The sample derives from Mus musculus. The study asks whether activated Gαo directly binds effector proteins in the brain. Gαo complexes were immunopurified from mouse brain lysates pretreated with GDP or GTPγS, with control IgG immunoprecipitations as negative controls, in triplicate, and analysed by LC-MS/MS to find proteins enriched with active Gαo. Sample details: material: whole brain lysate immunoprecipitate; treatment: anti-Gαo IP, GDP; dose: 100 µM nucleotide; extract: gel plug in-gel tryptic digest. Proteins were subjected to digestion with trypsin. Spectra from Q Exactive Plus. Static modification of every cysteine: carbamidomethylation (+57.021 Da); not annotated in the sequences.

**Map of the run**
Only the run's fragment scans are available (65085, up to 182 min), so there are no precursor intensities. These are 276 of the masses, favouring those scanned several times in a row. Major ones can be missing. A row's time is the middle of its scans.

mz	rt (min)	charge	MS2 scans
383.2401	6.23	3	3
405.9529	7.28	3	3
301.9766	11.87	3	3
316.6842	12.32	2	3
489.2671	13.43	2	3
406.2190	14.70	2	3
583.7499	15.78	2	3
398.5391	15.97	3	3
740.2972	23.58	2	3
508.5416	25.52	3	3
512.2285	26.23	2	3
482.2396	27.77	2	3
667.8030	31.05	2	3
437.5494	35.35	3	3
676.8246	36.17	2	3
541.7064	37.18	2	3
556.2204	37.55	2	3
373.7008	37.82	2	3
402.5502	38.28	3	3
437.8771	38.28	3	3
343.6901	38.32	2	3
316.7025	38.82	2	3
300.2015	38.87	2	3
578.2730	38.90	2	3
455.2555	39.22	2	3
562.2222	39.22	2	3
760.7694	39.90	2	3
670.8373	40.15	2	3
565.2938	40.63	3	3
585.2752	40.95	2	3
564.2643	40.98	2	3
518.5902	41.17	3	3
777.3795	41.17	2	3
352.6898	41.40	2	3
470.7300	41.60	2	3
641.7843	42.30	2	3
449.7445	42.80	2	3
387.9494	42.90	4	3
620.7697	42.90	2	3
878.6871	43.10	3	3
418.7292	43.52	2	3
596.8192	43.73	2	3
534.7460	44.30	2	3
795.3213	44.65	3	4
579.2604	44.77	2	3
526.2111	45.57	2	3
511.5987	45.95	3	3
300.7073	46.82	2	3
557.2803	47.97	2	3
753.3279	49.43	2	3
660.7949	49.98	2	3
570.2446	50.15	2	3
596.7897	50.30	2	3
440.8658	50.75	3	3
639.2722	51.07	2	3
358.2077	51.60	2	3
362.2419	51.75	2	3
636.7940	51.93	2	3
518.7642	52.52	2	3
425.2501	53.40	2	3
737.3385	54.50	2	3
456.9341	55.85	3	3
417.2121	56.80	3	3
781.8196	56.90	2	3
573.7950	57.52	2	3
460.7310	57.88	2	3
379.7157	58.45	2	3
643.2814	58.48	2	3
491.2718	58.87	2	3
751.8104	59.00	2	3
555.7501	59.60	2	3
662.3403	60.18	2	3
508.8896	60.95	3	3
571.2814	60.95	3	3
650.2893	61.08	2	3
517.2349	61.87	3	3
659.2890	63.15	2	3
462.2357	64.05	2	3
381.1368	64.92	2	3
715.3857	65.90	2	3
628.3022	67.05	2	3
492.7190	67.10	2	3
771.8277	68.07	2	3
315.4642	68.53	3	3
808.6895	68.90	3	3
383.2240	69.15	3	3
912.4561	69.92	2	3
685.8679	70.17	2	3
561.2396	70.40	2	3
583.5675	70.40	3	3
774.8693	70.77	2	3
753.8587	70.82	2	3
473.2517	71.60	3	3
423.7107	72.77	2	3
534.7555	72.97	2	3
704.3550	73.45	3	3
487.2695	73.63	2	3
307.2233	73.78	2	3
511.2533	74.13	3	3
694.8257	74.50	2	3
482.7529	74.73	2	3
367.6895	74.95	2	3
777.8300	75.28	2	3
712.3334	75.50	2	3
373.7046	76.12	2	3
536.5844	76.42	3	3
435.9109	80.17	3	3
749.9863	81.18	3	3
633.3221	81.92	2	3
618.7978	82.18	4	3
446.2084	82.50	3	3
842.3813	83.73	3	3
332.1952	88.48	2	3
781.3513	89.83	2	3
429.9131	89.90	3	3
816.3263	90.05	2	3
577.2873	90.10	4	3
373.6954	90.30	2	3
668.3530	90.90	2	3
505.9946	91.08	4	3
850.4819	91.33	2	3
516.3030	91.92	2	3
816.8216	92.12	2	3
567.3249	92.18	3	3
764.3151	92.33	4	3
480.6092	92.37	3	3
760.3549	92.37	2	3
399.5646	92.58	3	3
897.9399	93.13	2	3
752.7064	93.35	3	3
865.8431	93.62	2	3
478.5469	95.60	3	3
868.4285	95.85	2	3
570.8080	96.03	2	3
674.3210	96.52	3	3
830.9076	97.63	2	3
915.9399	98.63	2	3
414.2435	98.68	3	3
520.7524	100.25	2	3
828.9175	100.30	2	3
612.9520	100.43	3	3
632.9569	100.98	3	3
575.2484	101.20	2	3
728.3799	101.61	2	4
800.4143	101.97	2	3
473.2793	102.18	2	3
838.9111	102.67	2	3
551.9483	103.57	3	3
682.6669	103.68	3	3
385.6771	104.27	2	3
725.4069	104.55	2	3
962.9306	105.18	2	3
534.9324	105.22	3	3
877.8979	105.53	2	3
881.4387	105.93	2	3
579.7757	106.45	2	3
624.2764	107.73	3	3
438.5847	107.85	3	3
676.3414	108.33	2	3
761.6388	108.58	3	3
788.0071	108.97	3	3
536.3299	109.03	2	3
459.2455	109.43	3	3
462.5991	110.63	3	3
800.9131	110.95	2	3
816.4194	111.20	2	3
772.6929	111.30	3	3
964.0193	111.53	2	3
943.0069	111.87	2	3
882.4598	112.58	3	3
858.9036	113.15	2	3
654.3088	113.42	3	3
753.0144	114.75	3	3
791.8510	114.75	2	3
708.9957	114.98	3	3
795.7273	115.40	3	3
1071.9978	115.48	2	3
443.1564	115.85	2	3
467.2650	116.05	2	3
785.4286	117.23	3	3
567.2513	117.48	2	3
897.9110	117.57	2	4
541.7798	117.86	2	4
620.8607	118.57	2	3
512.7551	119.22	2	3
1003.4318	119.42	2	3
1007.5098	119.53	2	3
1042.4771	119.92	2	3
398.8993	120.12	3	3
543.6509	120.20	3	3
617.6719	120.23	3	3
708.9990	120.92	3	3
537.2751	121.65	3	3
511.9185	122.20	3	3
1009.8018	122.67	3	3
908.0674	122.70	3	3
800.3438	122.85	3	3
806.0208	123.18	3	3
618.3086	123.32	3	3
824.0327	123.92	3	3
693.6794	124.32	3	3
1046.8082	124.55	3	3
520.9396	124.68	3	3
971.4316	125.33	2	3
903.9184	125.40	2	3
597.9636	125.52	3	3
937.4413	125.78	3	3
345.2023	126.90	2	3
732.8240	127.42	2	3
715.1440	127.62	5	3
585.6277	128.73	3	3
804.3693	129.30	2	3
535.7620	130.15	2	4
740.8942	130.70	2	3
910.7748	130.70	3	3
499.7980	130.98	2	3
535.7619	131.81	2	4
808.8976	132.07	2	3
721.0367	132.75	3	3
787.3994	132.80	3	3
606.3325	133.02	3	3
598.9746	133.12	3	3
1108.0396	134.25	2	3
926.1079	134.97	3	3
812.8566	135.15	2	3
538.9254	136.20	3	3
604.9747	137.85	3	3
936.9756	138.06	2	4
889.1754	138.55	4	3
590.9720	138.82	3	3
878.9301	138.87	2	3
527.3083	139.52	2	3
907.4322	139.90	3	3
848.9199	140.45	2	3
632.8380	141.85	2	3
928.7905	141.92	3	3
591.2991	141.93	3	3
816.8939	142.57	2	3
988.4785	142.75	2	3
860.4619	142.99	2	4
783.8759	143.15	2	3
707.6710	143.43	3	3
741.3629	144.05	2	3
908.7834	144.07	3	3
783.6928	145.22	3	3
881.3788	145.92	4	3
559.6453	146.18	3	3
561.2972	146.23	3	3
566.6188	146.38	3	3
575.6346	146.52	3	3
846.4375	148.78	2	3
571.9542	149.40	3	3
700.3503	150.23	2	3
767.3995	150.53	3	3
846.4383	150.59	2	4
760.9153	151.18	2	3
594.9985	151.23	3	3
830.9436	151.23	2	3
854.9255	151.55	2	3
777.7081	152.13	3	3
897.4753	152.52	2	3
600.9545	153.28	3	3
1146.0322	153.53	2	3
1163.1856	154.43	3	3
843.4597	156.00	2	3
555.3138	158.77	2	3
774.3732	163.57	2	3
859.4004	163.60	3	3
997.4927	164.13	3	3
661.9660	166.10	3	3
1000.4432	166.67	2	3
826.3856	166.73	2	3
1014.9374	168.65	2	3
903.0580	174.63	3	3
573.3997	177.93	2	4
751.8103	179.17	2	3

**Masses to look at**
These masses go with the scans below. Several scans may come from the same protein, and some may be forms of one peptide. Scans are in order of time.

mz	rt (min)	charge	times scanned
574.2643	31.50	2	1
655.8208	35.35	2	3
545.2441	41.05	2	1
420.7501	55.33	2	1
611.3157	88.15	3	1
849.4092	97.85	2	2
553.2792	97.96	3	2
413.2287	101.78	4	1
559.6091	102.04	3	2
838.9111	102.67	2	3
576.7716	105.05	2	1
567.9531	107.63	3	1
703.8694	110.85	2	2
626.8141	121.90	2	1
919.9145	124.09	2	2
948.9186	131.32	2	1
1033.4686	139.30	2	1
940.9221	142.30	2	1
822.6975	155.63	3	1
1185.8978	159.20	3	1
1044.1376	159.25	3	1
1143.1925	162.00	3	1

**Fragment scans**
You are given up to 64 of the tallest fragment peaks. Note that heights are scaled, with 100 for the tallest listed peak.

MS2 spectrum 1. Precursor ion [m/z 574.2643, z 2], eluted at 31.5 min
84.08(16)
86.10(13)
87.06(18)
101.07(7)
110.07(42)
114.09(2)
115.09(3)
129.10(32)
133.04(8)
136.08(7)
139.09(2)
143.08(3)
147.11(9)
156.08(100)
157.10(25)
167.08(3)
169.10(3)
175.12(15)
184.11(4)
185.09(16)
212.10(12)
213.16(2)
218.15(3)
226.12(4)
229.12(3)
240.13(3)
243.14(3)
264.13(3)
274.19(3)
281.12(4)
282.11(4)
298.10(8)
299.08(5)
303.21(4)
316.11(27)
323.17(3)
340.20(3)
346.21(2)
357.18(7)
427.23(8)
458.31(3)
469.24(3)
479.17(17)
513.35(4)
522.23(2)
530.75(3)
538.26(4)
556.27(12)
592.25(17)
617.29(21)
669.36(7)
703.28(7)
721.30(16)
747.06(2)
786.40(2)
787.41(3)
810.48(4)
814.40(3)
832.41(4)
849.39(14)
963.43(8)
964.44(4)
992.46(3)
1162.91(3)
Annotation: y1 +H 156.08, y2 +C 316.11, y3 +Y 479.17, y4 +I 592.25, y5 +E 721.30, y6 +K 849.39, y7 +N 963.43, y8++ +P 530.75, b2 +SP 185.09, b4 +NK 427.23, b5 +E 556.27, b6 +I 669.36, b8 +YC 992.46, y2-H2O 298.10, y5-H2O 703.28, y8-NH3++ 522.23, b2-H2O 167.08, b3-H2O 281.12, b3-NH3 282.11, b5-H2O 538.26, b7-H2O 814.40, a2 157.10, int PN-CO 184.11, int PN 212.10, int NK 243.14, int PNK 340.20, int PNKE 469.24, imm K-NH3 84.08, imm L/I 86.10, imm N 87.06, imm H 110.07, imm C(cam) 133.04, imm Y 136.08
Best match: SPNKEIYCH - 0.99
Protein: Guanine nucleotide-binding protein G(o) subunit alpha (Gnao1, P18872)

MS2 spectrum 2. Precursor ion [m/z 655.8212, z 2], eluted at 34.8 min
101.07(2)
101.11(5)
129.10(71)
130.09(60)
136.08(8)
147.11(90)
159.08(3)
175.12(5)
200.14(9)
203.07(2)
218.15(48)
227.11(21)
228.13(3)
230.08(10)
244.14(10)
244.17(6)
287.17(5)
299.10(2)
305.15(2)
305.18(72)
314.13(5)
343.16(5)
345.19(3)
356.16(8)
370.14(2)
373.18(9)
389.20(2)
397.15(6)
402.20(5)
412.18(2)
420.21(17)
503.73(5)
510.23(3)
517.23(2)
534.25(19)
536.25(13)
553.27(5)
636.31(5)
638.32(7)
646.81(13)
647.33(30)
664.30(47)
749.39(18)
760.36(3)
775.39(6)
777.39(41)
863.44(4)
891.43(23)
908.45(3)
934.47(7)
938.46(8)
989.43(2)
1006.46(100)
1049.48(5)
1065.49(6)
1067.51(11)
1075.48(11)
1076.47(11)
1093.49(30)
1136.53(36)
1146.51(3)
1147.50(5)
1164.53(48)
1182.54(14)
Annotation: y1 +K 147.11, y2 +A 218.15, y3 +S 305.18, y4 +D 420.21, y5 +N 534.25, y7 +QL 775.39, y8 +Y 938.46, y9 +E 1067.51, b2 +SR 244.14, b3 +E 373.18, b4 +Y 536.25, b5 +Q 664.30, b6 +L 777.39, b6++ 389.20, b7 +N 891.43, b8 +D 1006.46, b8++ 503.73, b9 +S 1093.49, b10 +A 1164.53, y1-H2O 129.10, y1-NH3 130.09, y2-H2O 200.14, y3-H2O 287.17, y4-H2O 402.20, y5-NH3 517.23, y9-H2O 1049.48, b2-NH3 227.11, b3-NH3 356.16, b6-NH3 760.36, b8-NH3 989.43, b9-H2O 1075.48, b9-NH3 1076.47, b10-H2O 1146.51, b10-NH3 1147.50, a3 345.19, a5 636.31, a6 749.39, a7 863.44, a9 1065.49, a10 1136.53, prec-H2O++ 646.81, int SA 159.08, int DS 203.07, int LN 228.13, int ND 230.08, int LND 343.16, imm Q 101.07, imm K 101.11, imm Y 136.08
Best match: SREYQLNDSAK - 0.99
Protein: Guanine nucleotide-binding protein G(o) subunit alpha (Gnao1, P18872)

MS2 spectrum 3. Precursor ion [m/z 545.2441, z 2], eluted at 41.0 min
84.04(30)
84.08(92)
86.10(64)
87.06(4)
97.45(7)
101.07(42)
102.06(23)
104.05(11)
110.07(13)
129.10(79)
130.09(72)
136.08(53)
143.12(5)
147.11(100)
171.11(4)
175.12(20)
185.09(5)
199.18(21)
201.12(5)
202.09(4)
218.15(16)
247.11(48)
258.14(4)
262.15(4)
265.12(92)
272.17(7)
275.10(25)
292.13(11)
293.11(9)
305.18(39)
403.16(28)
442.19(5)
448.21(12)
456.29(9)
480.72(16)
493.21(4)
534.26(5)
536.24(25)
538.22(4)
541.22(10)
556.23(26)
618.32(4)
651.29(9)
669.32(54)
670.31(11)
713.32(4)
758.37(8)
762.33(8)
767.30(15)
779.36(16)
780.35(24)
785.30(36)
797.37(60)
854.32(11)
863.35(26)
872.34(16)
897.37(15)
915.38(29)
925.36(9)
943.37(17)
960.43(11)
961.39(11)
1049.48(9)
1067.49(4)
Relative to scan 2, this peptide measures about 221.15 Da lighter. Recurring here: that scan's y1, y2 and y3. Shifted by that mass: that scan's b8 to 785.30 (b6 here), b9 to 872.34 (b7 here), b10 to 943.37 (b8 here).
Annotation: y1 +K 147.11, y2 +A 218.15, y3 +S 305.18, y4 +D(na) 442.19, y5 +N 556.23, y6 +L 669.32, y7 +Q 797.37, y8 +Y 960.43, y8++ 480.72, b2 +EY 293.11, b4 +QL 534.26, b6 +ND(na) 785.30, b7 +S 872.34, b8 +A 943.37, y1-H2O 129.10, y1-NH3 130.09, y2-NH3 201.12, y5-H2O 538.22, y7-H2O 779.36, y7-NH3 780.35, b2-H2O 275.10, b3-H2O 403.16, b6-H2O 767.30, b7-H2O 854.32, b8-H2O 925.36, a1 102.06, a2 265.12, a8 915.38, prec-H2O++ 536.24, int YQ 292.13, imm E-H2O 84.04, imm K-NH3 84.08, imm L/I 86.10, imm N 87.06, imm Q 101.07, imm Y 136.08
Best match: EYQLNDSAK with a sodium ion in place of a proton (+21.982 Da) (unlocalised) - 0.90
Protein: Guanine nucleotide-binding protein G(o) subunit alpha (Gnao1, P18872)

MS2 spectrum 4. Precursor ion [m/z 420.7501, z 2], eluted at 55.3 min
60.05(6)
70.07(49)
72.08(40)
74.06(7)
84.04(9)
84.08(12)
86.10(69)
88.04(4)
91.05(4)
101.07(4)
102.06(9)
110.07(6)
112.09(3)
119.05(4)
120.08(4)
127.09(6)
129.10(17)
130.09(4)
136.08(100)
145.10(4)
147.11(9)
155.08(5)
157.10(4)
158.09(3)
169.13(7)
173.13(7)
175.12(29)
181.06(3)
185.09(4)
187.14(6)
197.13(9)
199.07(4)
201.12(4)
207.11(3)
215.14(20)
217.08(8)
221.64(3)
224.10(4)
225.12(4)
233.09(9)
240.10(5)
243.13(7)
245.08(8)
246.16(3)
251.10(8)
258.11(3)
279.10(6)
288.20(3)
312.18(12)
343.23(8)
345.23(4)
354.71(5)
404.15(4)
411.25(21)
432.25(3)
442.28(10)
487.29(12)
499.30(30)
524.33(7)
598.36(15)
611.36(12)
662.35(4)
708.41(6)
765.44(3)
Annotation: y1 +R 175.12, y2 +A 246.16, y3 +V 345.23, y4 +P 442.28, y4++ 221.64, y5 +G 499.30, y6 +V 598.36, b2 +EL 243.13, y1-NH3 158.09, b2-H2O 225.12, a1 102.06, a2 215.14, int GP-CO 127.09, int VG-CO 129.10, int GP 155.08, int VG 157.10, int PV-CO 169.13, int PV 197.13, imm P 70.07, imm V 72.08, imm E-H2O 84.04, imm L/I 86.10, imm R-NH3 112.09
Best match: ELVGPVAR - 0.99
Protein: Very long-chain specific acyl-CoA dehydrogenase, mitochondrial (Acadvl, P50544)

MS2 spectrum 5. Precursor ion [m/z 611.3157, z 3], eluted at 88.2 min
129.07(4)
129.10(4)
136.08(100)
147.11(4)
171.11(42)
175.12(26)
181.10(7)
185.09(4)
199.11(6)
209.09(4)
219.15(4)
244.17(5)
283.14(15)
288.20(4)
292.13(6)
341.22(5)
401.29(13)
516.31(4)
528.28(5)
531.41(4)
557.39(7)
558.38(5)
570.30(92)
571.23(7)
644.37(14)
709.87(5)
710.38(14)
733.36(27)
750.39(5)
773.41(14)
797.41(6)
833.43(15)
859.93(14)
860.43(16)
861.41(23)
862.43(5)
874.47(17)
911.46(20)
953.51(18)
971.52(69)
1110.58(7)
Annotation: y1 +R 175.12, y2 +L 288.20, y3 +I 401.29, y4 +D 516.31, y5 +Q 644.37, y6 +E 773.41, y7 +T 874.47, y8 +P 971.52, b6 570.30, b7 +Y 733.36, b8 +Q 861.41, y8-H2O 953.51, a8 833.43, int GA 129.07, int IG 171.11, int PT-H2O 181.10, int PT 199.11, int YQ 292.13, imm Y 136.08
Best match: RIGAGDYQPTEQDILR - 0.99
Protein: Guanine nucleotide-binding protein G(o) subunit alpha (Gnao1, P18872)

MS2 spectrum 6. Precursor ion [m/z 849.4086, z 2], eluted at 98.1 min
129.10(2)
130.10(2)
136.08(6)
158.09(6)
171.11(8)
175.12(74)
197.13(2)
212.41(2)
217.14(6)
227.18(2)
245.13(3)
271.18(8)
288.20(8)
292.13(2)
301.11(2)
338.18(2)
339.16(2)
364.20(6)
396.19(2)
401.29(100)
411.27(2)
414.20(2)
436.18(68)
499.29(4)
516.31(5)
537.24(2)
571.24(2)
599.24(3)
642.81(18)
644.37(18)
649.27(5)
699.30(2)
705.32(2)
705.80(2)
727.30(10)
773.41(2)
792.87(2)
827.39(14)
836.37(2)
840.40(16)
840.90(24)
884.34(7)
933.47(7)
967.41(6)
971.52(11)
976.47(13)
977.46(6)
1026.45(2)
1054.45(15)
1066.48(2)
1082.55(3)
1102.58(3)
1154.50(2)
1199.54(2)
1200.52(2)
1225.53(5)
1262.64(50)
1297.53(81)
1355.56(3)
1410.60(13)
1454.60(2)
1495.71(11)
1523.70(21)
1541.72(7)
Relative to scan 5, the neutral mass is about 134.12 Da lighter. Shared peaks include that scan's y1, y2, y3, y4, y5, y6 and y8. Shifted by that mass: that scan's b6 to 436.18 (b5 here), b7 to 599.24 (b6 here), b8 to 727.30 (b7 here).
Annotation: y1 +R 175.12, y2 +L 288.20, y3 +I 401.29, y4 +D 516.31, y5 +Q 644.37, y6 +E 773.41, y8 +PT 971.52, y10 +YQ 1262.64, y14++ 792.87, b2 +IG 171.11, b5 +AGD(na) 436.18, b6 +Y 599.24, b7 +Q 727.30, b10 +PTE 1054.45, b12 +QD 1297.53, b13 +I 1410.60, b14 +L 1523.70, y1-NH3 158.09, y2-NH3 271.18, y4-NH3 499.29, y9-NH3 1082.55, a6 571.24, a10 1026.45, a14 1495.71, prec-H2O++ 840.40, prec-NH3++ 840.90, int IL 227.18, int YQ 292.13, imm Y 136.08
Best match: IGAGDYQPTEQDILR plus a sodium ion in place of a proton (+21.982 Da), site not determined - 0.90
Protein: Guanine nucleotide-binding protein G(o) subunit alpha (Gnao1, P18872)

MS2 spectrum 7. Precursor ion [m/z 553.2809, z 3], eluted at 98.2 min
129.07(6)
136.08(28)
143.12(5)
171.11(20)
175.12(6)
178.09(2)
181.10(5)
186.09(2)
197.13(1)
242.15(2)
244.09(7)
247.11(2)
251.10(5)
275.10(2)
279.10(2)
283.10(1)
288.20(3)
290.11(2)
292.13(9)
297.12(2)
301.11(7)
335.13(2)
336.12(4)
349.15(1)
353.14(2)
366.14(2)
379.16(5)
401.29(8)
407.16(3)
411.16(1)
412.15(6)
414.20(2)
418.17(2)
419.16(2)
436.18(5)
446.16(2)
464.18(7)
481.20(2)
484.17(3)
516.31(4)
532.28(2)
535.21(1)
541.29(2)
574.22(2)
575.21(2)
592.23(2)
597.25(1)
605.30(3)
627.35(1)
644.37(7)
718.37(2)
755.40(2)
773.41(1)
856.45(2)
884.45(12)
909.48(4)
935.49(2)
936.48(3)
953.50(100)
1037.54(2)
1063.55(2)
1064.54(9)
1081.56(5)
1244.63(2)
Compared with scan 6, the neutral mass is about 39.98 Da lighter. The peaks in common include that scan's b2, y1, y2, y3, y4, y5 and y6.
Annotation: y1 +R 175.12, y2 +L 288.20, y3 +I 401.29, y4 +D 516.31, y5 +Q 644.37, y6 +E 773.41, y7 +T(-h2o) 856.45, y8 +P 953.50, y9 +Q 1081.56, y9++ 541.29, y10 +Y 1244.63, b2 +IG 171.11, b3 +A 242.15, b5 +GD 414.20, y5-NH3 627.35, y6-H2O 755.40, y8-H2O 935.49, y8-NH3 936.48, y9-H2O 1063.55, y9-NH3 1064.54, y9-H2O++ 532.28, a2 143.12, int GA 129.07, int PT(-h2o) 181.10, int GAG 186.09, int QD 244.09, int DY-CO 251.10, int DY 279.10, int YQ 292.13, int GAGD 301.11, int GDY 336.12, int DYQ 407.16, int GDYQ 464.18, imm Y 136.08
Best match: IGAGDYQPT(-h2o)EQDILR - 0.80; IGAGDYQPTE(-h2o)QDILR - 0.05
Same sequence; the site is what is uncertain.
Protein: Guanine nucleotide-binding protein G(o) subunit alpha (Gnao1, P18872)

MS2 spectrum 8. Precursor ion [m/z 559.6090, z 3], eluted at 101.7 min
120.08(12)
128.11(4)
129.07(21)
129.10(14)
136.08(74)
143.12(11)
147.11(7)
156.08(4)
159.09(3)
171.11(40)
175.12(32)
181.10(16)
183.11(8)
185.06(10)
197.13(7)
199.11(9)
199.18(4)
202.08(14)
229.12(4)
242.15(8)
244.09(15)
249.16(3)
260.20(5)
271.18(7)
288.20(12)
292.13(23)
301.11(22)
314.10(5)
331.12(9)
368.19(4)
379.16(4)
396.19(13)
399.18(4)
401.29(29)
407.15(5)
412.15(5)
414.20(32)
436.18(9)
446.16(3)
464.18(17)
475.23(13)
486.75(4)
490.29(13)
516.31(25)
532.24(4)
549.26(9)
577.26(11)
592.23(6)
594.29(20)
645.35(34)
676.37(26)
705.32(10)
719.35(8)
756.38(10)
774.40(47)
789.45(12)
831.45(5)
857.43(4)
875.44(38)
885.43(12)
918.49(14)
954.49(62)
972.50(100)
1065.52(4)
Relative to scan 6, this peptide measures about 21.00 Da lighter. The peaks in common include scan 6's b2, y1, y2, y3 and y4.
Annotation: y1 +R 175.12, y2 +L 288.20, y3 +I 401.29, y4 +D 516.31, y5 +Q(deam) 645.35, y6 +E 774.40, y7 +T 875.44, y8 +P 972.50, y8++ 486.75, b2 +IG 171.11, b3 +A 242.15, b5 +GD 414.20, b6 +Y 577.26, b7 +Q 705.32, y2-NH3 271.18, y6-H2O 756.38, y7-H2O 857.43, y8-H2O 954.49, b5-H2O 396.19, a2 143.12, a6 549.26, int GA 129.07, int PT-H2O 181.10, int PT 199.11, int DI 229.12, int AGD 244.09, int YQ 292.13, int GAGD 301.11, int DYQ 407.15, int GDYQ 464.18, imm Y 136.08
Best match: IGAGDYQPTEQ(deam)DILR - 0.99
Protein: Guanine nucleotide-binding protein G(o) subunit alpha (Gnao1, P18872)

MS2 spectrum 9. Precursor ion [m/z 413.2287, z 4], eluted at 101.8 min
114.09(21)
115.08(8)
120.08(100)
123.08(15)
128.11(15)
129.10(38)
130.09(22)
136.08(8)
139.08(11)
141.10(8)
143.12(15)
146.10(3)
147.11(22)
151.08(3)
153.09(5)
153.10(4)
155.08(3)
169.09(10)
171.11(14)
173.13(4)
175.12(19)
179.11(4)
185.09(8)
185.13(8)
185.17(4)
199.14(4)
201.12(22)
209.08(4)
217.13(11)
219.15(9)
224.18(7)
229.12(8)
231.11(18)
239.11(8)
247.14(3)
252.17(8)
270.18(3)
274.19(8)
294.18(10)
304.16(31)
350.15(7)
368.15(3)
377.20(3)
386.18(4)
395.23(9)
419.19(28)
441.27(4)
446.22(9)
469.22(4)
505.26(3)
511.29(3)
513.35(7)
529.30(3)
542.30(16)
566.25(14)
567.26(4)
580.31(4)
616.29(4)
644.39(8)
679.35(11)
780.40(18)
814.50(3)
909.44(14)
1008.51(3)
Annotation: y1 +K 147.11, y2 +F 294.18, y3 +T 395.23, y4 +F 542.30, y5 +H 679.35, y6 +T 780.40, y7 +E 909.44, y8 +V 1008.51, b2 +(ac)-VK 270.18, b5 +TTG 529.30, y1-H2O 129.10, y1-NH3 130.09, y7-H2O++ 446.22, b2-H2O 252.17, b5-H2O 511.29, a1 114.09, int ETH-H2O 350.15, int ETH 368.15, int THF 386.18, imm F 120.08
Best match: (ac)-VKTTGIVETHFTFK - 0.90
Protein: Guanine nucleotide-binding protein G(o) subunit alpha (Gnao1, P18872) (or a close relative)

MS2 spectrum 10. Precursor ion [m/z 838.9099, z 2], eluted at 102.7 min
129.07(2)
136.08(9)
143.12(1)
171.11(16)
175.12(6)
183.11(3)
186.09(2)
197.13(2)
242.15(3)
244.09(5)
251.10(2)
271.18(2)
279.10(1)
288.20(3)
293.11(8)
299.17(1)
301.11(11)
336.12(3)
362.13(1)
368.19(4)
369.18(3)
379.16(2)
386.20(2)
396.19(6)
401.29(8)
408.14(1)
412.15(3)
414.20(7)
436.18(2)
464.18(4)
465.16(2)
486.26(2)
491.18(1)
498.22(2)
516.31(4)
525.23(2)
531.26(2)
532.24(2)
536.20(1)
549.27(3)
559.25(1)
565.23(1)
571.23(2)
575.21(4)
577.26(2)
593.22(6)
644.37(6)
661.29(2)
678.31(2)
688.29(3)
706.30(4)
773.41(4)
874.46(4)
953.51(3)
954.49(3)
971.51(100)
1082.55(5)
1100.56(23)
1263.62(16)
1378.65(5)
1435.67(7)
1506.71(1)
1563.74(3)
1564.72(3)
Same neutral mass as scan 8, at another charge. A modification may sit on another residue here, which would move the fragments between the two sites. Shared peaks include that scan's b2, b3, b5, b6, y1, y2, y3 and y4.
Annotation: y1 +R 175.12, y2 +L 288.20, y3 +I 401.29, y4 +D 516.31, y5 +Q 644.37, y6 +E 773.41, y7 +T 874.46, y8 +P 971.51, y8++ 486.26, y9 +Q(deam) 1100.56, y10 +Y 1263.62, y11 +D 1378.65, y12 +G 1435.67, y13 +A 1506.71, y14 +G 1563.74, b2 +IG 171.11, b3 +A 242.15, b4 +G 299.17, b5 +D 414.20, b6 +Y 577.26, b7 +Q(deam) 706.30, y2-NH3 271.18, y8-H2O 953.51, y8-NH3 954.49, y9-H2O 1082.55, b5-H2O 396.19, b6-H2O 559.25, b7-H2O 688.29, a2 143.12, a5 386.20, a6 549.27, a7 678.31, int GA 129.07, int GAG 186.09, int QD 244.09, int DY-CO 251.10, int DY 279.10, int YQ(deam) 293.11, int GAGD 301.11, int GDY 336.12, int DYQ(deam) 408.14, int GDYQ(deam) 465.16, int PTEQD 571.23, imm Y 136.08
Best match: IGAGDYQ(deam)PTEQDILR - 0.99
Protein: Guanine nucleotide-binding protein G(o) subunit alpha (Gnao1, P18872)

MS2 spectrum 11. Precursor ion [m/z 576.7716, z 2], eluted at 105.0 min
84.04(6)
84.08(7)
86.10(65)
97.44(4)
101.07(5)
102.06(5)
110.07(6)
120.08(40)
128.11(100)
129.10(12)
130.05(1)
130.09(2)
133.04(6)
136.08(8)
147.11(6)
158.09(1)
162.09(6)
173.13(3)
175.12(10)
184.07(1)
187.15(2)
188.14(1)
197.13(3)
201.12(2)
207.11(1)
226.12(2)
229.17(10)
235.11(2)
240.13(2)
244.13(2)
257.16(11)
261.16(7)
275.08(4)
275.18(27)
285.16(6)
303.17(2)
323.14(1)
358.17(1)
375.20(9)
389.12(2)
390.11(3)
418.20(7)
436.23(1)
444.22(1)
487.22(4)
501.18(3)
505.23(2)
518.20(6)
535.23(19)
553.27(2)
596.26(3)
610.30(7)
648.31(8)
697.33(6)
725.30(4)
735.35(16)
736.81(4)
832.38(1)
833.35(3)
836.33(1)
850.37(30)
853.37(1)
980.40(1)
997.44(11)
Annotation: y1 +K 147.11, y2 +N 261.16, y3 +N 375.20, y4 +C 535.23, y5 +I 648.31, y6 +S 735.35, y7 +D 850.37, y8 +F 997.44, b2 +(ac)-LF 303.17, b3 +D 418.20, b4 +S 505.23, y1-H2O 129.10, y1-NH3 130.09, y2-NH3 244.13, y3-NH3 358.17, y4-NH3 518.20, y7-NH3 833.35, b2-H2O 285.16, b4-H2O 487.22, a1 128.11, a2 275.18, int SI-CO 173.13, int SI 201.12, int CN 275.08, int CNN 389.12, imm K-NH3 84.08, imm L/I 86.10, imm F 120.08, imm C(cam) 133.04
Best match: (ac)-LFDSICNNK - 0.90
Protein: Guanine nucleotide-binding protein G(o) subunit alpha (Gnao1, P18872) (or a close relative)

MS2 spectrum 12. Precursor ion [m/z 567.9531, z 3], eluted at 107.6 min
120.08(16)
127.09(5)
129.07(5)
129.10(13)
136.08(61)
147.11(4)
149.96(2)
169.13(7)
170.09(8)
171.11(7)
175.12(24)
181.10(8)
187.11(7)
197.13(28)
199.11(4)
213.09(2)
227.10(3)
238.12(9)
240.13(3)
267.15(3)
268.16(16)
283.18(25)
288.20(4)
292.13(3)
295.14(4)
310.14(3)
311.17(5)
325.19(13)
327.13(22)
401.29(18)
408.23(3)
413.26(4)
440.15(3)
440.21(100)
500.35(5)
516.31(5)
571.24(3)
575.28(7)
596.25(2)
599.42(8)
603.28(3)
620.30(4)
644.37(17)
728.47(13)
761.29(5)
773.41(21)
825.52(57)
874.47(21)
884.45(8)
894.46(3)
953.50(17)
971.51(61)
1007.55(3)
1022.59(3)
Compared with scan 6, this peptide measures about 4.03 Da heavier. Recurring here: that scan's y1, y2, y3, y4, y5, y6 and y8. Moved by the same mass: that scan's b5 to 440.21, b6 to 603.28.
Annotation: y1 +R 175.12, y2 +L 288.20, y3 +I 401.29, y4 +D 516.31, y5 +Q 644.37, y6 +E 773.41, y7 +T 874.47, y8 +P 971.51, b2 +(+26)-IG 197.13, b3 +A 268.16, b4 +G 325.19, b5 +D 440.21, b6 +Y 603.28, y8-H2O 953.50, a2 169.13, a6 575.28, int GA 129.07, int PT-CO 171.11, int PT-H2O 181.10, int PT 199.11, int YQ 292.13, int PTEQD 571.24, imm Y 136.08
Best match: (+26)-IGAGDYQPTEQDILR - 0.90
Protein: Guanine nucleotide-binding protein G(o) subunit alpha (Gnao1, P18872)

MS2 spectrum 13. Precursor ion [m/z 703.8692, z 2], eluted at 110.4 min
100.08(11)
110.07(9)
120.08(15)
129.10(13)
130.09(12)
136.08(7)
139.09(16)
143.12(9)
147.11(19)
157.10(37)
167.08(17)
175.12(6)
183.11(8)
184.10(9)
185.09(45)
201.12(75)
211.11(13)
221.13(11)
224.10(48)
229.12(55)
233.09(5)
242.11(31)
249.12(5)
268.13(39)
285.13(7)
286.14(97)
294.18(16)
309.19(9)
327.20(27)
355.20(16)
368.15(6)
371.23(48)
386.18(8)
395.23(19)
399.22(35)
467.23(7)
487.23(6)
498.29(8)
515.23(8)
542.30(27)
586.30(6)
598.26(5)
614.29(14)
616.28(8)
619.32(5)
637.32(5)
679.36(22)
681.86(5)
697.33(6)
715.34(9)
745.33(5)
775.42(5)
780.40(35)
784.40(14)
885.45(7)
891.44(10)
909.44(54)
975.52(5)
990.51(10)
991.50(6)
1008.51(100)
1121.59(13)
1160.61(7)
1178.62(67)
Compared with scan 9, the neutral mass is about 243.16 Da lighter. Recurring here: scan 9's y1, y2, y3, y4, y5, y6, y7 and y8. Moved by the same mass: that scan's b5 to 286.14 (b3 here).
Annotation: y1 +K 147.11, y2 +F 294.18, y3 +T 395.23, y4 +F 542.30, y5 +H 679.36, y6 +T 780.40, y7 +E 909.44, y8 +V 1008.51, y9 +I 1121.59, y10 +G 1178.62, b2 +(+26)-TT 229.12, b3 +G 286.14, b4 +I 399.22, b5 +V 498.29, y1-H2O 129.10, y1-NH3 130.09, y7-H2O 891.44, y8-H2O 990.51, y10-H2O 1160.61, b2-H2O 211.11, b3-H2O 268.13, a1 100.08, a2 201.12, a4 371.23, int FT-CO 221.13, int FT 249.12, int HF 285.13, int ETH 368.15, int THF 386.18, int VETH 467.23, int THFT 487.23, int ETHF 515.23, imm H 110.07, imm F 120.08
Best match: (+26)-TTGIVETHFTFK - 0.85
Protein: Guanine nucleotide-binding protein G(o) subunit alpha (Gnao1, P18872) (or a close relative)

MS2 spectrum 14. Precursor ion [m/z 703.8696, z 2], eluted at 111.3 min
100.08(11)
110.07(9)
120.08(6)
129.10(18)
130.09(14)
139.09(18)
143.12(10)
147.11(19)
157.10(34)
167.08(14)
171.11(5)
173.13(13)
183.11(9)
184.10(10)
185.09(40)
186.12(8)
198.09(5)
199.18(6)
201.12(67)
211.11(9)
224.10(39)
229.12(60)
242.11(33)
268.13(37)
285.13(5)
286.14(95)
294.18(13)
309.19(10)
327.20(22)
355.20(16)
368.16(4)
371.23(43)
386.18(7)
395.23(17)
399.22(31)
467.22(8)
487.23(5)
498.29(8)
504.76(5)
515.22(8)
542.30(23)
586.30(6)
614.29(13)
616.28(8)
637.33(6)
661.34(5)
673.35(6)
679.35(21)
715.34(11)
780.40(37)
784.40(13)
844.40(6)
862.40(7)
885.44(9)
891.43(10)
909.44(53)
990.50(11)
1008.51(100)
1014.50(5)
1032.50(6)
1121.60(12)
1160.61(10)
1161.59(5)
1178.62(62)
The same precursor as scan 13. The peaks in common include that scan's y3, y4, y5, y6, y7, y8, y9 and y10.
Annotation: y1 +K 147.11, y2 +F 294.18, y3 +T 395.23, y4 +F 542.30, y5 +H 679.35, y6 +T 780.40, y7 +E 909.44, y8 +V 1008.51, y8++ 504.76, y9 +I 1121.60, y10 +G 1178.62, b2 +(+26)-TT 229.12, b3 +G 286.14, b4 +I 399.22, b5 +V 498.29, y1-H2O 129.10, y1-NH3 130.09, y5-H2O 661.34, y7-H2O 891.43, y8-H2O 990.50, y10-H2O 1160.61, y10-NH3 1161.59, b2-H2O 211.11, b3-H2O 268.13, a1 100.08, a2 201.12, a4 371.23, int GI-CO 143.12, int GI 171.11, int HF 285.13, int ETH 368.16, int THF 386.18, int VETH 467.22, int THFT 487.23, int ETHF 515.22, imm H 110.07, imm F 120.08
Best match: (+26)-TTGIVETHFTFK - 0.85
Protein: Guanine nucleotide-binding protein G(o) subunit alpha (Gnao1, P18872) (or a close relative)

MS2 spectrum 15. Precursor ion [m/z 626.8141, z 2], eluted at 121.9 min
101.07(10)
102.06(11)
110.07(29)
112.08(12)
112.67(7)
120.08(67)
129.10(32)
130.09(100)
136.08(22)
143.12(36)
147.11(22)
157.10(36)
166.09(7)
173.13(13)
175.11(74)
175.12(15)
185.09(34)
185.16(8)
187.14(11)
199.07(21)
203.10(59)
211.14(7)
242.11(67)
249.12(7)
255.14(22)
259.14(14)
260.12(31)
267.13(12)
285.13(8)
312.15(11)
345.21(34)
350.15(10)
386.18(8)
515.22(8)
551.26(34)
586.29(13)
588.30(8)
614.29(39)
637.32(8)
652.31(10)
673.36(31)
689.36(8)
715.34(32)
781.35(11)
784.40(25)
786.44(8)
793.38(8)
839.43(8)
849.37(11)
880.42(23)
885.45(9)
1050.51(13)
Annotation: y1 +F 166.09, y2 +T 267.13, y4 +HF 551.26, y5 +T 652.31, y6 +E 781.35, y7 +V 880.42, y9 +GI 1050.51, b2 +TT 203.10, b3 +G 260.12, b8 839.43, y2-H2O 249.12, b2-H2O 185.09, b3-H2O 242.11, a2 175.11, int HF 285.13, int THF 386.18, int ETHF 515.22, imm E 102.06, imm H 110.07, imm F 120.08
Best match: TTGIVETHFTF - 0.99
Protein: Guanine nucleotide-binding protein G(o) subunit alpha (Gnao1, P18872) (or a close relative)

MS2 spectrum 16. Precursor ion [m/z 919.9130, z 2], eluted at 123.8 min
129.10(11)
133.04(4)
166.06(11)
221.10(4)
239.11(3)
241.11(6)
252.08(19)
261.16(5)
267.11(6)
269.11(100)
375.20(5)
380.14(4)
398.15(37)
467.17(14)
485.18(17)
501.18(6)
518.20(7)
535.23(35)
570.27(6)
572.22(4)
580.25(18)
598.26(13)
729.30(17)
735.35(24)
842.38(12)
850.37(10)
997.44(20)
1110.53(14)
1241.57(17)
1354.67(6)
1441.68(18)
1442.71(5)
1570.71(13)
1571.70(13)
Compared with scan 11, this peptide measures about 686.28 Da heavier. The peaks in common include that scan's y2, y3, y4, y6, y7 and y8.
Annotation: y2 +NK 261.16, y3 +N 375.20, y4 +C 535.23, y6 +SI 735.35, y7 +D 850.37, y8 +F 997.44, y9 +L 1110.53, y10 +M 1241.57, y12 +SL 1441.68, y13 +E 1570.71, b2 +MH 269.11, b3 +E 398.15, b4 +S 485.18, b5 +L 598.26, b6 +M 729.30, b7 +L 842.38, y1-H2O 129.10, y4-NH3 518.20, b3-H2O 380.14, b4-H2O 467.17, b5-H2O 580.25, a2 241.11, a5 570.27, int HE-CO 239.11, int HE 267.11, imm C(cam) 133.04, y13 13C 1571.70
Best match: MHESLMLFDSICNNK - 0.99
Protein: Guanine nucleotide-binding protein G(o) subunit alpha (Gnao1, P18872)

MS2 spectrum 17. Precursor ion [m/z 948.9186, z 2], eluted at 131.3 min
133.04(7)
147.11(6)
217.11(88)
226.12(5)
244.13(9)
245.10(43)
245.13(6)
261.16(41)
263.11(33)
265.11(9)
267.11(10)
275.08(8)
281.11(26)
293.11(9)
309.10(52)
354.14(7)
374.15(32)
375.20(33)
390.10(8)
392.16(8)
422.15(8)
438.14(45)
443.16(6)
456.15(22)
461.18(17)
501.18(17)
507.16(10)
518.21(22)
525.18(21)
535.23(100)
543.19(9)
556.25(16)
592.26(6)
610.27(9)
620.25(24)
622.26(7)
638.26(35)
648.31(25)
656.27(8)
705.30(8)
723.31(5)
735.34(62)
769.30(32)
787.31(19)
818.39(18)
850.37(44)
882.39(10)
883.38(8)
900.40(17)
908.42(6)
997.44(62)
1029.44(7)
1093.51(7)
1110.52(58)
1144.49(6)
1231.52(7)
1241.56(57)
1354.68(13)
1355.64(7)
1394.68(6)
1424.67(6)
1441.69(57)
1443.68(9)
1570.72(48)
Relative to scan 16, this peptide measures about 58.01 Da heavier. The peaks in common include that scan's y4, y6, y7, y8, y9, y10, y12 and y13. Shifted by that mass: scan 16's b3 to 456.15, b4 to 543.19, b5 to 656.27, b6 to 787.31, b7 to 900.40.
Annotation: y1 +K 147.11, y2 +N 261.16, y3 +N 375.20, y4 +C 535.23, y5 +I 648.31, y6 +S 735.34, y7 +D 850.37, y8 +F 997.44, y9 +L 1110.52, y10 +M 1241.56, y12 +SL 1441.69, y13 +E 1570.72, b3 +(ac)-M(ox)HE 456.15, b4 +S 543.19, b5 +L 656.27, b6 +M 787.31, b7 +L 900.40, y2-NH3 244.13, y4-NH3 518.21, y9-NH3 1093.51, b2-CH4SO 263.11, b2-H2O 309.10, b3-CH4SO 392.16, b3-H2O 438.14, b4-H2O 525.18, b5-H2O 638.26, b6-CH4SO 723.31, b6-H2O 769.30, b7-H2O 882.39, b8-H2O 1029.44, b9-H2O 1144.49, b10-H2O 1231.52, int HE 267.11, int CN 275.08, int HES 354.14, imm C(cam) 133.04
Best match: (ac)-M(ox)HESLMLFDSICNNK - 0.85
Protein: Guanine nucleotide-binding protein G(o) subunit alpha (Gnao1, P18872)

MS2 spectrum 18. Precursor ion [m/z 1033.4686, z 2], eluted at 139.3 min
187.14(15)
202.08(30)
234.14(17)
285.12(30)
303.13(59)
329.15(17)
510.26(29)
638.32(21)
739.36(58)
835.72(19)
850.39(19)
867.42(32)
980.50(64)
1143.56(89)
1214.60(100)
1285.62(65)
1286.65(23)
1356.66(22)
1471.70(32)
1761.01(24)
Annotation: y2 +SK 234.14, y4 +FE 510.26, y5 +Q 638.32, y6 +T 739.36, y7 +Q 867.42, y8 +I 980.50, y9 +Y 1143.56, y10 +A 1214.60, y11 +A 1285.62, y12 +A 1356.66, y13 +D 1471.70, b2 +SN 202.08, b3 +T 303.13, y7-NH3 850.39, b3-H2O 285.12, int DAAA 329.15
Best match: SNTYEDAAAYIQTQFESK - 0.99
Protein: Guanine nucleotide-binding protein G(o) subunit alpha (Gnao1, P18872)

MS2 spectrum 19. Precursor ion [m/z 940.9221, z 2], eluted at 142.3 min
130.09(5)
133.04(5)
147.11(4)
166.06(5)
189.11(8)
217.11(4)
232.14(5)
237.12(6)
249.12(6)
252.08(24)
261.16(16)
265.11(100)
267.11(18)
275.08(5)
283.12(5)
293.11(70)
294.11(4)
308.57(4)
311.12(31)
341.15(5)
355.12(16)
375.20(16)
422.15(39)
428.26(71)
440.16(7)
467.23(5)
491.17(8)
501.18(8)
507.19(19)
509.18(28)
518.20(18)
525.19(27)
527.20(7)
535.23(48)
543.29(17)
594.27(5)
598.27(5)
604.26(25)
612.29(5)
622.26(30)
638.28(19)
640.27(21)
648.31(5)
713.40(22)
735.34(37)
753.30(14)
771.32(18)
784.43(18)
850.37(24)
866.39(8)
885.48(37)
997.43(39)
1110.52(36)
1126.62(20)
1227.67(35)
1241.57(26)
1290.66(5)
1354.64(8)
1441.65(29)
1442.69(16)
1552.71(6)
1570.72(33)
Compared with scan 17, the neutral mass is about 15.99 Da lighter. Recurring here: scan 17's y4, y5, y6, y7, y8, y9, y10 and y13. Moved by the same mass: that scan's b3 to 440.16, b4 to 527.20, b5 to 640.27, b6 to 771.32.
Annotation: y1 +K 147.11, y2 +N 261.16, y3 +N 375.20, y4 +C 535.23, y5 +I 648.31, y6 +S 735.34, y7 +D 850.37, y8 +F 997.43, y9 +L 1110.52, y10 +M 1241.57, y11 +L 1354.64, y13 +ES 1570.72, b2 +(+26)-M(ox)H 311.12, b3 +E 440.16, b4 +S 527.20, b5 +L 640.27, b6 +M 771.32, y1-NH3 130.09, y4-NH3 518.20, y10-H2O++ 612.29, y13-H2O 1552.71, b2-H2O 293.11, b3-H2O 422.15, b4-H2O 509.18, b5-H2O 622.26, b6-H2O 753.30, b7-H2O 866.39, a2 283.12, int HE 267.11, int CN 275.08, int HESL 467.23, imm C(cam) 133.04
Best match: (+26)-M(ox)HESLMLFDSICNNK - 0.85
Protein: Guanine nucleotide-binding protein G(o) subunit alpha (Gnao1, P18872)

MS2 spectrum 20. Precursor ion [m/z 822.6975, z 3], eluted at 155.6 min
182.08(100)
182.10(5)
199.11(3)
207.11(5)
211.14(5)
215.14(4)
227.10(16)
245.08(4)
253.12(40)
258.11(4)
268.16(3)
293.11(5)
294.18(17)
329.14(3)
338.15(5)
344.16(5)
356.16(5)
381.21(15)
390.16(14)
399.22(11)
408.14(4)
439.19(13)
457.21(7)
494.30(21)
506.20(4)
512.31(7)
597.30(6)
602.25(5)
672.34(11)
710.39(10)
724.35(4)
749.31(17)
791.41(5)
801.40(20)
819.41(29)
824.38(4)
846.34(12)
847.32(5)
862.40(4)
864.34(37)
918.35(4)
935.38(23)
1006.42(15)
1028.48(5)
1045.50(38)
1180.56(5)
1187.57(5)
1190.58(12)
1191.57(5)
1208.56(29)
Annotation: y1 +Y 182.08, y2 +A 253.12, b4 399.22, b5 +I 512.31, b6 +C 672.34, b7 +F 819.41, b9 +PE 1045.50, b10 +Y 1208.56, b4-H2O 381.21, b5-H2O 494.30, b7-H2O 801.40, a7 791.41, a10 1180.56, int PE-CO 199.11, int PL 211.14, int LT 215.14, int PE 227.10, int ED 245.08, int DAA 258.11, int EY 293.11, int DAAA 329.14, int PGSN 356.16, int PEY 390.16, int YED 408.14, int PGSNT 457.21
Best match: SPLTICFPEYPGSNTYEDAAAY - 0.90
Protein: Guanine nucleotide-binding protein G(o) subunit alpha (Gnao1, P18872)

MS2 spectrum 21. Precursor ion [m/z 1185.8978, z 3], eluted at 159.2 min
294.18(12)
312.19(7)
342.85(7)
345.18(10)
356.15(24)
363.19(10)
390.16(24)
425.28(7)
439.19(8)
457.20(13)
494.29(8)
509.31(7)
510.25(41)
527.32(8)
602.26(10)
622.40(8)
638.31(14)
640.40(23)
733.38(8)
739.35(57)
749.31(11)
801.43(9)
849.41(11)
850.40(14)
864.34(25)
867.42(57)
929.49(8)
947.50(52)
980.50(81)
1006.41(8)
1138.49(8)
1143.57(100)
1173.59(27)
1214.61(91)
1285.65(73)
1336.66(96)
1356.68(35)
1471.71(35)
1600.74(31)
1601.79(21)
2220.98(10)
Against scan 18, the neutral mass is about 1489.75 Da heavier. Shared peaks include scan 18's y6, y7, y8, y9, y10, y11, y12 and y13.
Annotation: y3 +ESK 363.19, y4 +F 510.25, y5 +Q 638.31, y6 +T 739.35, y7 +Q 867.42, y8 +I 980.50, y9 +Y 1143.57, y10 +A 1214.61, y11 +A 1285.65, y12 +A 1356.68, y13 +D 1471.71, y14 +E 1600.74, b5 527.32, b6 +I 640.40, b8 +CF 947.50, b10 +PE 1173.59, b11 +Y 1336.66, y3-H2O 345.18, y7-H2O 849.41, y7-NH3 850.40, b5-H2O 509.31, b6-H2O 622.40, b6-NH3++ 312.19, b8-H2O 929.49, int PGSN 356.15, int PEY 390.16, int PLTI 425.28, int PGSNT 457.20
Best match: KSPLTICFPEYPGSNTYEDAAAYIQTQFESK - 0.99
Protein: Guanine nucleotide-binding protein G(o) subunit alpha (Gnao1, P18872)

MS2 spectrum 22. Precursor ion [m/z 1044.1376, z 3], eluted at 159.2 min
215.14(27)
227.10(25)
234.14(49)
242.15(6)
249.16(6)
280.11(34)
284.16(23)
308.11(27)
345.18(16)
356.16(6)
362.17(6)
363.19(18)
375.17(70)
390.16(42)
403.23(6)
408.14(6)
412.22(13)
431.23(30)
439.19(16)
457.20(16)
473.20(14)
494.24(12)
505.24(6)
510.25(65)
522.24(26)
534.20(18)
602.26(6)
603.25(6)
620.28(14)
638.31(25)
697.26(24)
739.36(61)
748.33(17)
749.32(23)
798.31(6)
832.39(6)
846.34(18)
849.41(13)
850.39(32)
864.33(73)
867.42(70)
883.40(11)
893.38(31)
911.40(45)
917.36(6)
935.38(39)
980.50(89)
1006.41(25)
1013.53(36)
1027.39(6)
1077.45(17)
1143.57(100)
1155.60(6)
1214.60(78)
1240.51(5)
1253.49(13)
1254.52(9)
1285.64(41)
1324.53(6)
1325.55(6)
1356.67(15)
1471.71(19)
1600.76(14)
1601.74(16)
Against scan 21, this peptide measures about 425.28 Da lighter. The peaks in common include scan 21's y6, y7, y8, y9, y10, y11, y12 and y13. Shifted by that mass: scan 21's b10 to 748.33 (b6 here), b11 to 911.40 (b7 here).
Annotation: y2 +SK 234.14, y3 +E 363.19, y4 +F 510.25, y5 +Q 638.31, y6 +T 739.36, y7 +Q 867.42, y8 +I 980.50, y9 +Y 1143.57, y10 +A 1214.60, y11 +A 1285.64, y12 +A 1356.67, y13 +D 1471.71, b2 +TI 215.14, b3 +C 375.17, b4 +F 522.24, b6 +PE 748.33, b7 +Y 911.40, y3-H2O 345.18, y7-H2O 849.41, y7-NH3 850.39, b7-H2O 893.38, a4 494.24, a7 883.40, int PE 227.10, int IQ 242.15, int CF-CO 280.11, int CF 308.11, int PGSN 356.16, int PEY 390.16, int YED 408.14, int PGSNT 457.20, int QTQF 505.24, int CFPE 534.20
Best match: TICFPEYPGSNTYEDAAAYIQTQFESK - 0.99
Protein: Guanine nucleotide-binding protein G(o) subunit alpha (Gnao1, P18872)

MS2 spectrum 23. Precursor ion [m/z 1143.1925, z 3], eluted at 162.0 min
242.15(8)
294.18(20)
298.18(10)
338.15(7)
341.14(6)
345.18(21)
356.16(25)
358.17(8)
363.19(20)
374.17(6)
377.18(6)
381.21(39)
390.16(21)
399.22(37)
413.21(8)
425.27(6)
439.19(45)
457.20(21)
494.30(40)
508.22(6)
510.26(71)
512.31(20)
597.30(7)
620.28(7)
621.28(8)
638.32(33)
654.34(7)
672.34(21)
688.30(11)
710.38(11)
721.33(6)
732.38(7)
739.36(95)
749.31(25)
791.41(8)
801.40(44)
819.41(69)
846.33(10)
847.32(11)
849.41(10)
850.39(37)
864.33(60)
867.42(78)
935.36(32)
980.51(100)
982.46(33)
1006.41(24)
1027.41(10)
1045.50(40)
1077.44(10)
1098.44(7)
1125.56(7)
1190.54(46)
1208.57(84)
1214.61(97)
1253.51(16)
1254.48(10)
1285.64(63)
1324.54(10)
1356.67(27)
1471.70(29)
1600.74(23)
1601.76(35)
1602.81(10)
Against scan 21, the neutral mass is about 128.12 Da lighter. Shared peaks include scan 21's y6, y7, y8, y10, y11, y12, y13 and y14. Moved by the same mass: scan 21's b10 to 1045.50 (b9 here), b11 to 1208.57 (b10 here).
Annotation: y3 +ESK 363.19, y4 +F 510.26, y5 +Q 638.32, y6 +T 739.36, y7 +Q 867.42, y8 +I 980.51, y10 +AY 1214.61, y11 +A 1285.64, y12 +A 1356.67, y13 +D 1471.70, y14 +E 1600.74, b3 +SPL 298.18, b4 +T 399.22, b5 +I 512.31, b6 +C 672.34, b7 +F 819.41, b9 +PE 1045.50, b10 +Y 1208.57, y3-H2O 345.18, y5-NH3 621.28, y7-H2O 849.41, y7-NH3 850.39, y9-H2O 1125.56, b4-H2O 381.21, b5-H2O 494.30, b7-H2O 801.40, b10-H2O 1190.54, a7 791.41, int IQ 242.15, int PGSN 356.16, int FPE 374.17, int TQF 377.18, int PLTI 425.27, int PGSNT 457.20, int PLTICF 732.38
Best match: SPLTICFPEYPGSNTYEDAAAYIQTQFESK - 0.99
Protein: Guanine nucleotide-binding protein G(o) subunit alpha (Gnao1, P18872)

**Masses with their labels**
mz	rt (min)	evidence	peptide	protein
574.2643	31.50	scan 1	SPNKEIYCH	Gnao1
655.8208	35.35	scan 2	SREYQLNDSAK	Gnao1
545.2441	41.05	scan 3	EYQLNDSAK + a sodium ion in place of a proton (+21.982 Da) (site open)	Gnao1
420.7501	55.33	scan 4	ELVGPVAR	Acadvl
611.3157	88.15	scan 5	RIGAGDYQPTEQDILR	Gnao1
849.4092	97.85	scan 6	IGAGDYQPTEQDILR with a sodium ion in place of a proton (+21.982 Da); the site is not settled	Gnao1
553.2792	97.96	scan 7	IGAGDYQPT(-h2o)EQDILR (site uncertain)	Gnao1
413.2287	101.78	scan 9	(ac)-VKTTGIVETHFTFK	Gnao1 (or a close relative)
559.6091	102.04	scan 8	IGAGDYQPTEQ(deam)DILR	Gnao1
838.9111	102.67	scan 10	IGAGDYQ(deam)PTEQDILR	Gnao1
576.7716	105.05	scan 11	(ac)-LFDSICNNK	Gnao1 (or a close relative)
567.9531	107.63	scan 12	(+26)-IGAGDYQPTEQDILR	Gnao1
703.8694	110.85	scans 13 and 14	(+26)-TTGIVETHFTFK	Gnao1 (or a close relative)
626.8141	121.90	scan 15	TTGIVETHFTF	Gnao1 (or a close relative)
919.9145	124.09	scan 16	MHESLMLFDSICNNK	Gnao1
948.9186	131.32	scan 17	(ac)-M(ox)HESLMLFDSICNNK	Gnao1
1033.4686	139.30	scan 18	SNTYEDAAAYIQTQFESK	Gnao1
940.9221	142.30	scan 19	(+26)-M(ox)HESLMLFDSICNNK	Gnao1
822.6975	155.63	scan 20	SPLTICFPEYPGSNTYEDAAAY	Gnao1
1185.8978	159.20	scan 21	KSPLTICFPEYPGSNTYEDAAAYIQTQFESK	Gnao1
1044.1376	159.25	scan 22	TICFPEYPGSNTYEDAAAYIQTQFESK	Gnao1
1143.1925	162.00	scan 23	SPLTICFPEYPGSNTYEDAAAYIQTQFESK	Gnao1

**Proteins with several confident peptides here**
- Scans 1, 2, 3, 5, 6, 7, 8, 9, 10, 11, 12, 13, 14, 15, 16, 17, 18, 19, 20, 21, 22 and 23: 15 peptides of Guanine nucleotide-binding protein G(o) subunit alpha (Gnao1, P18872). These scans cover residues 144-154, 162-177, 180-193, 244-258, 281-311 and 314-322 of its 354 residues. 4 of the peptides could also come from a close relative.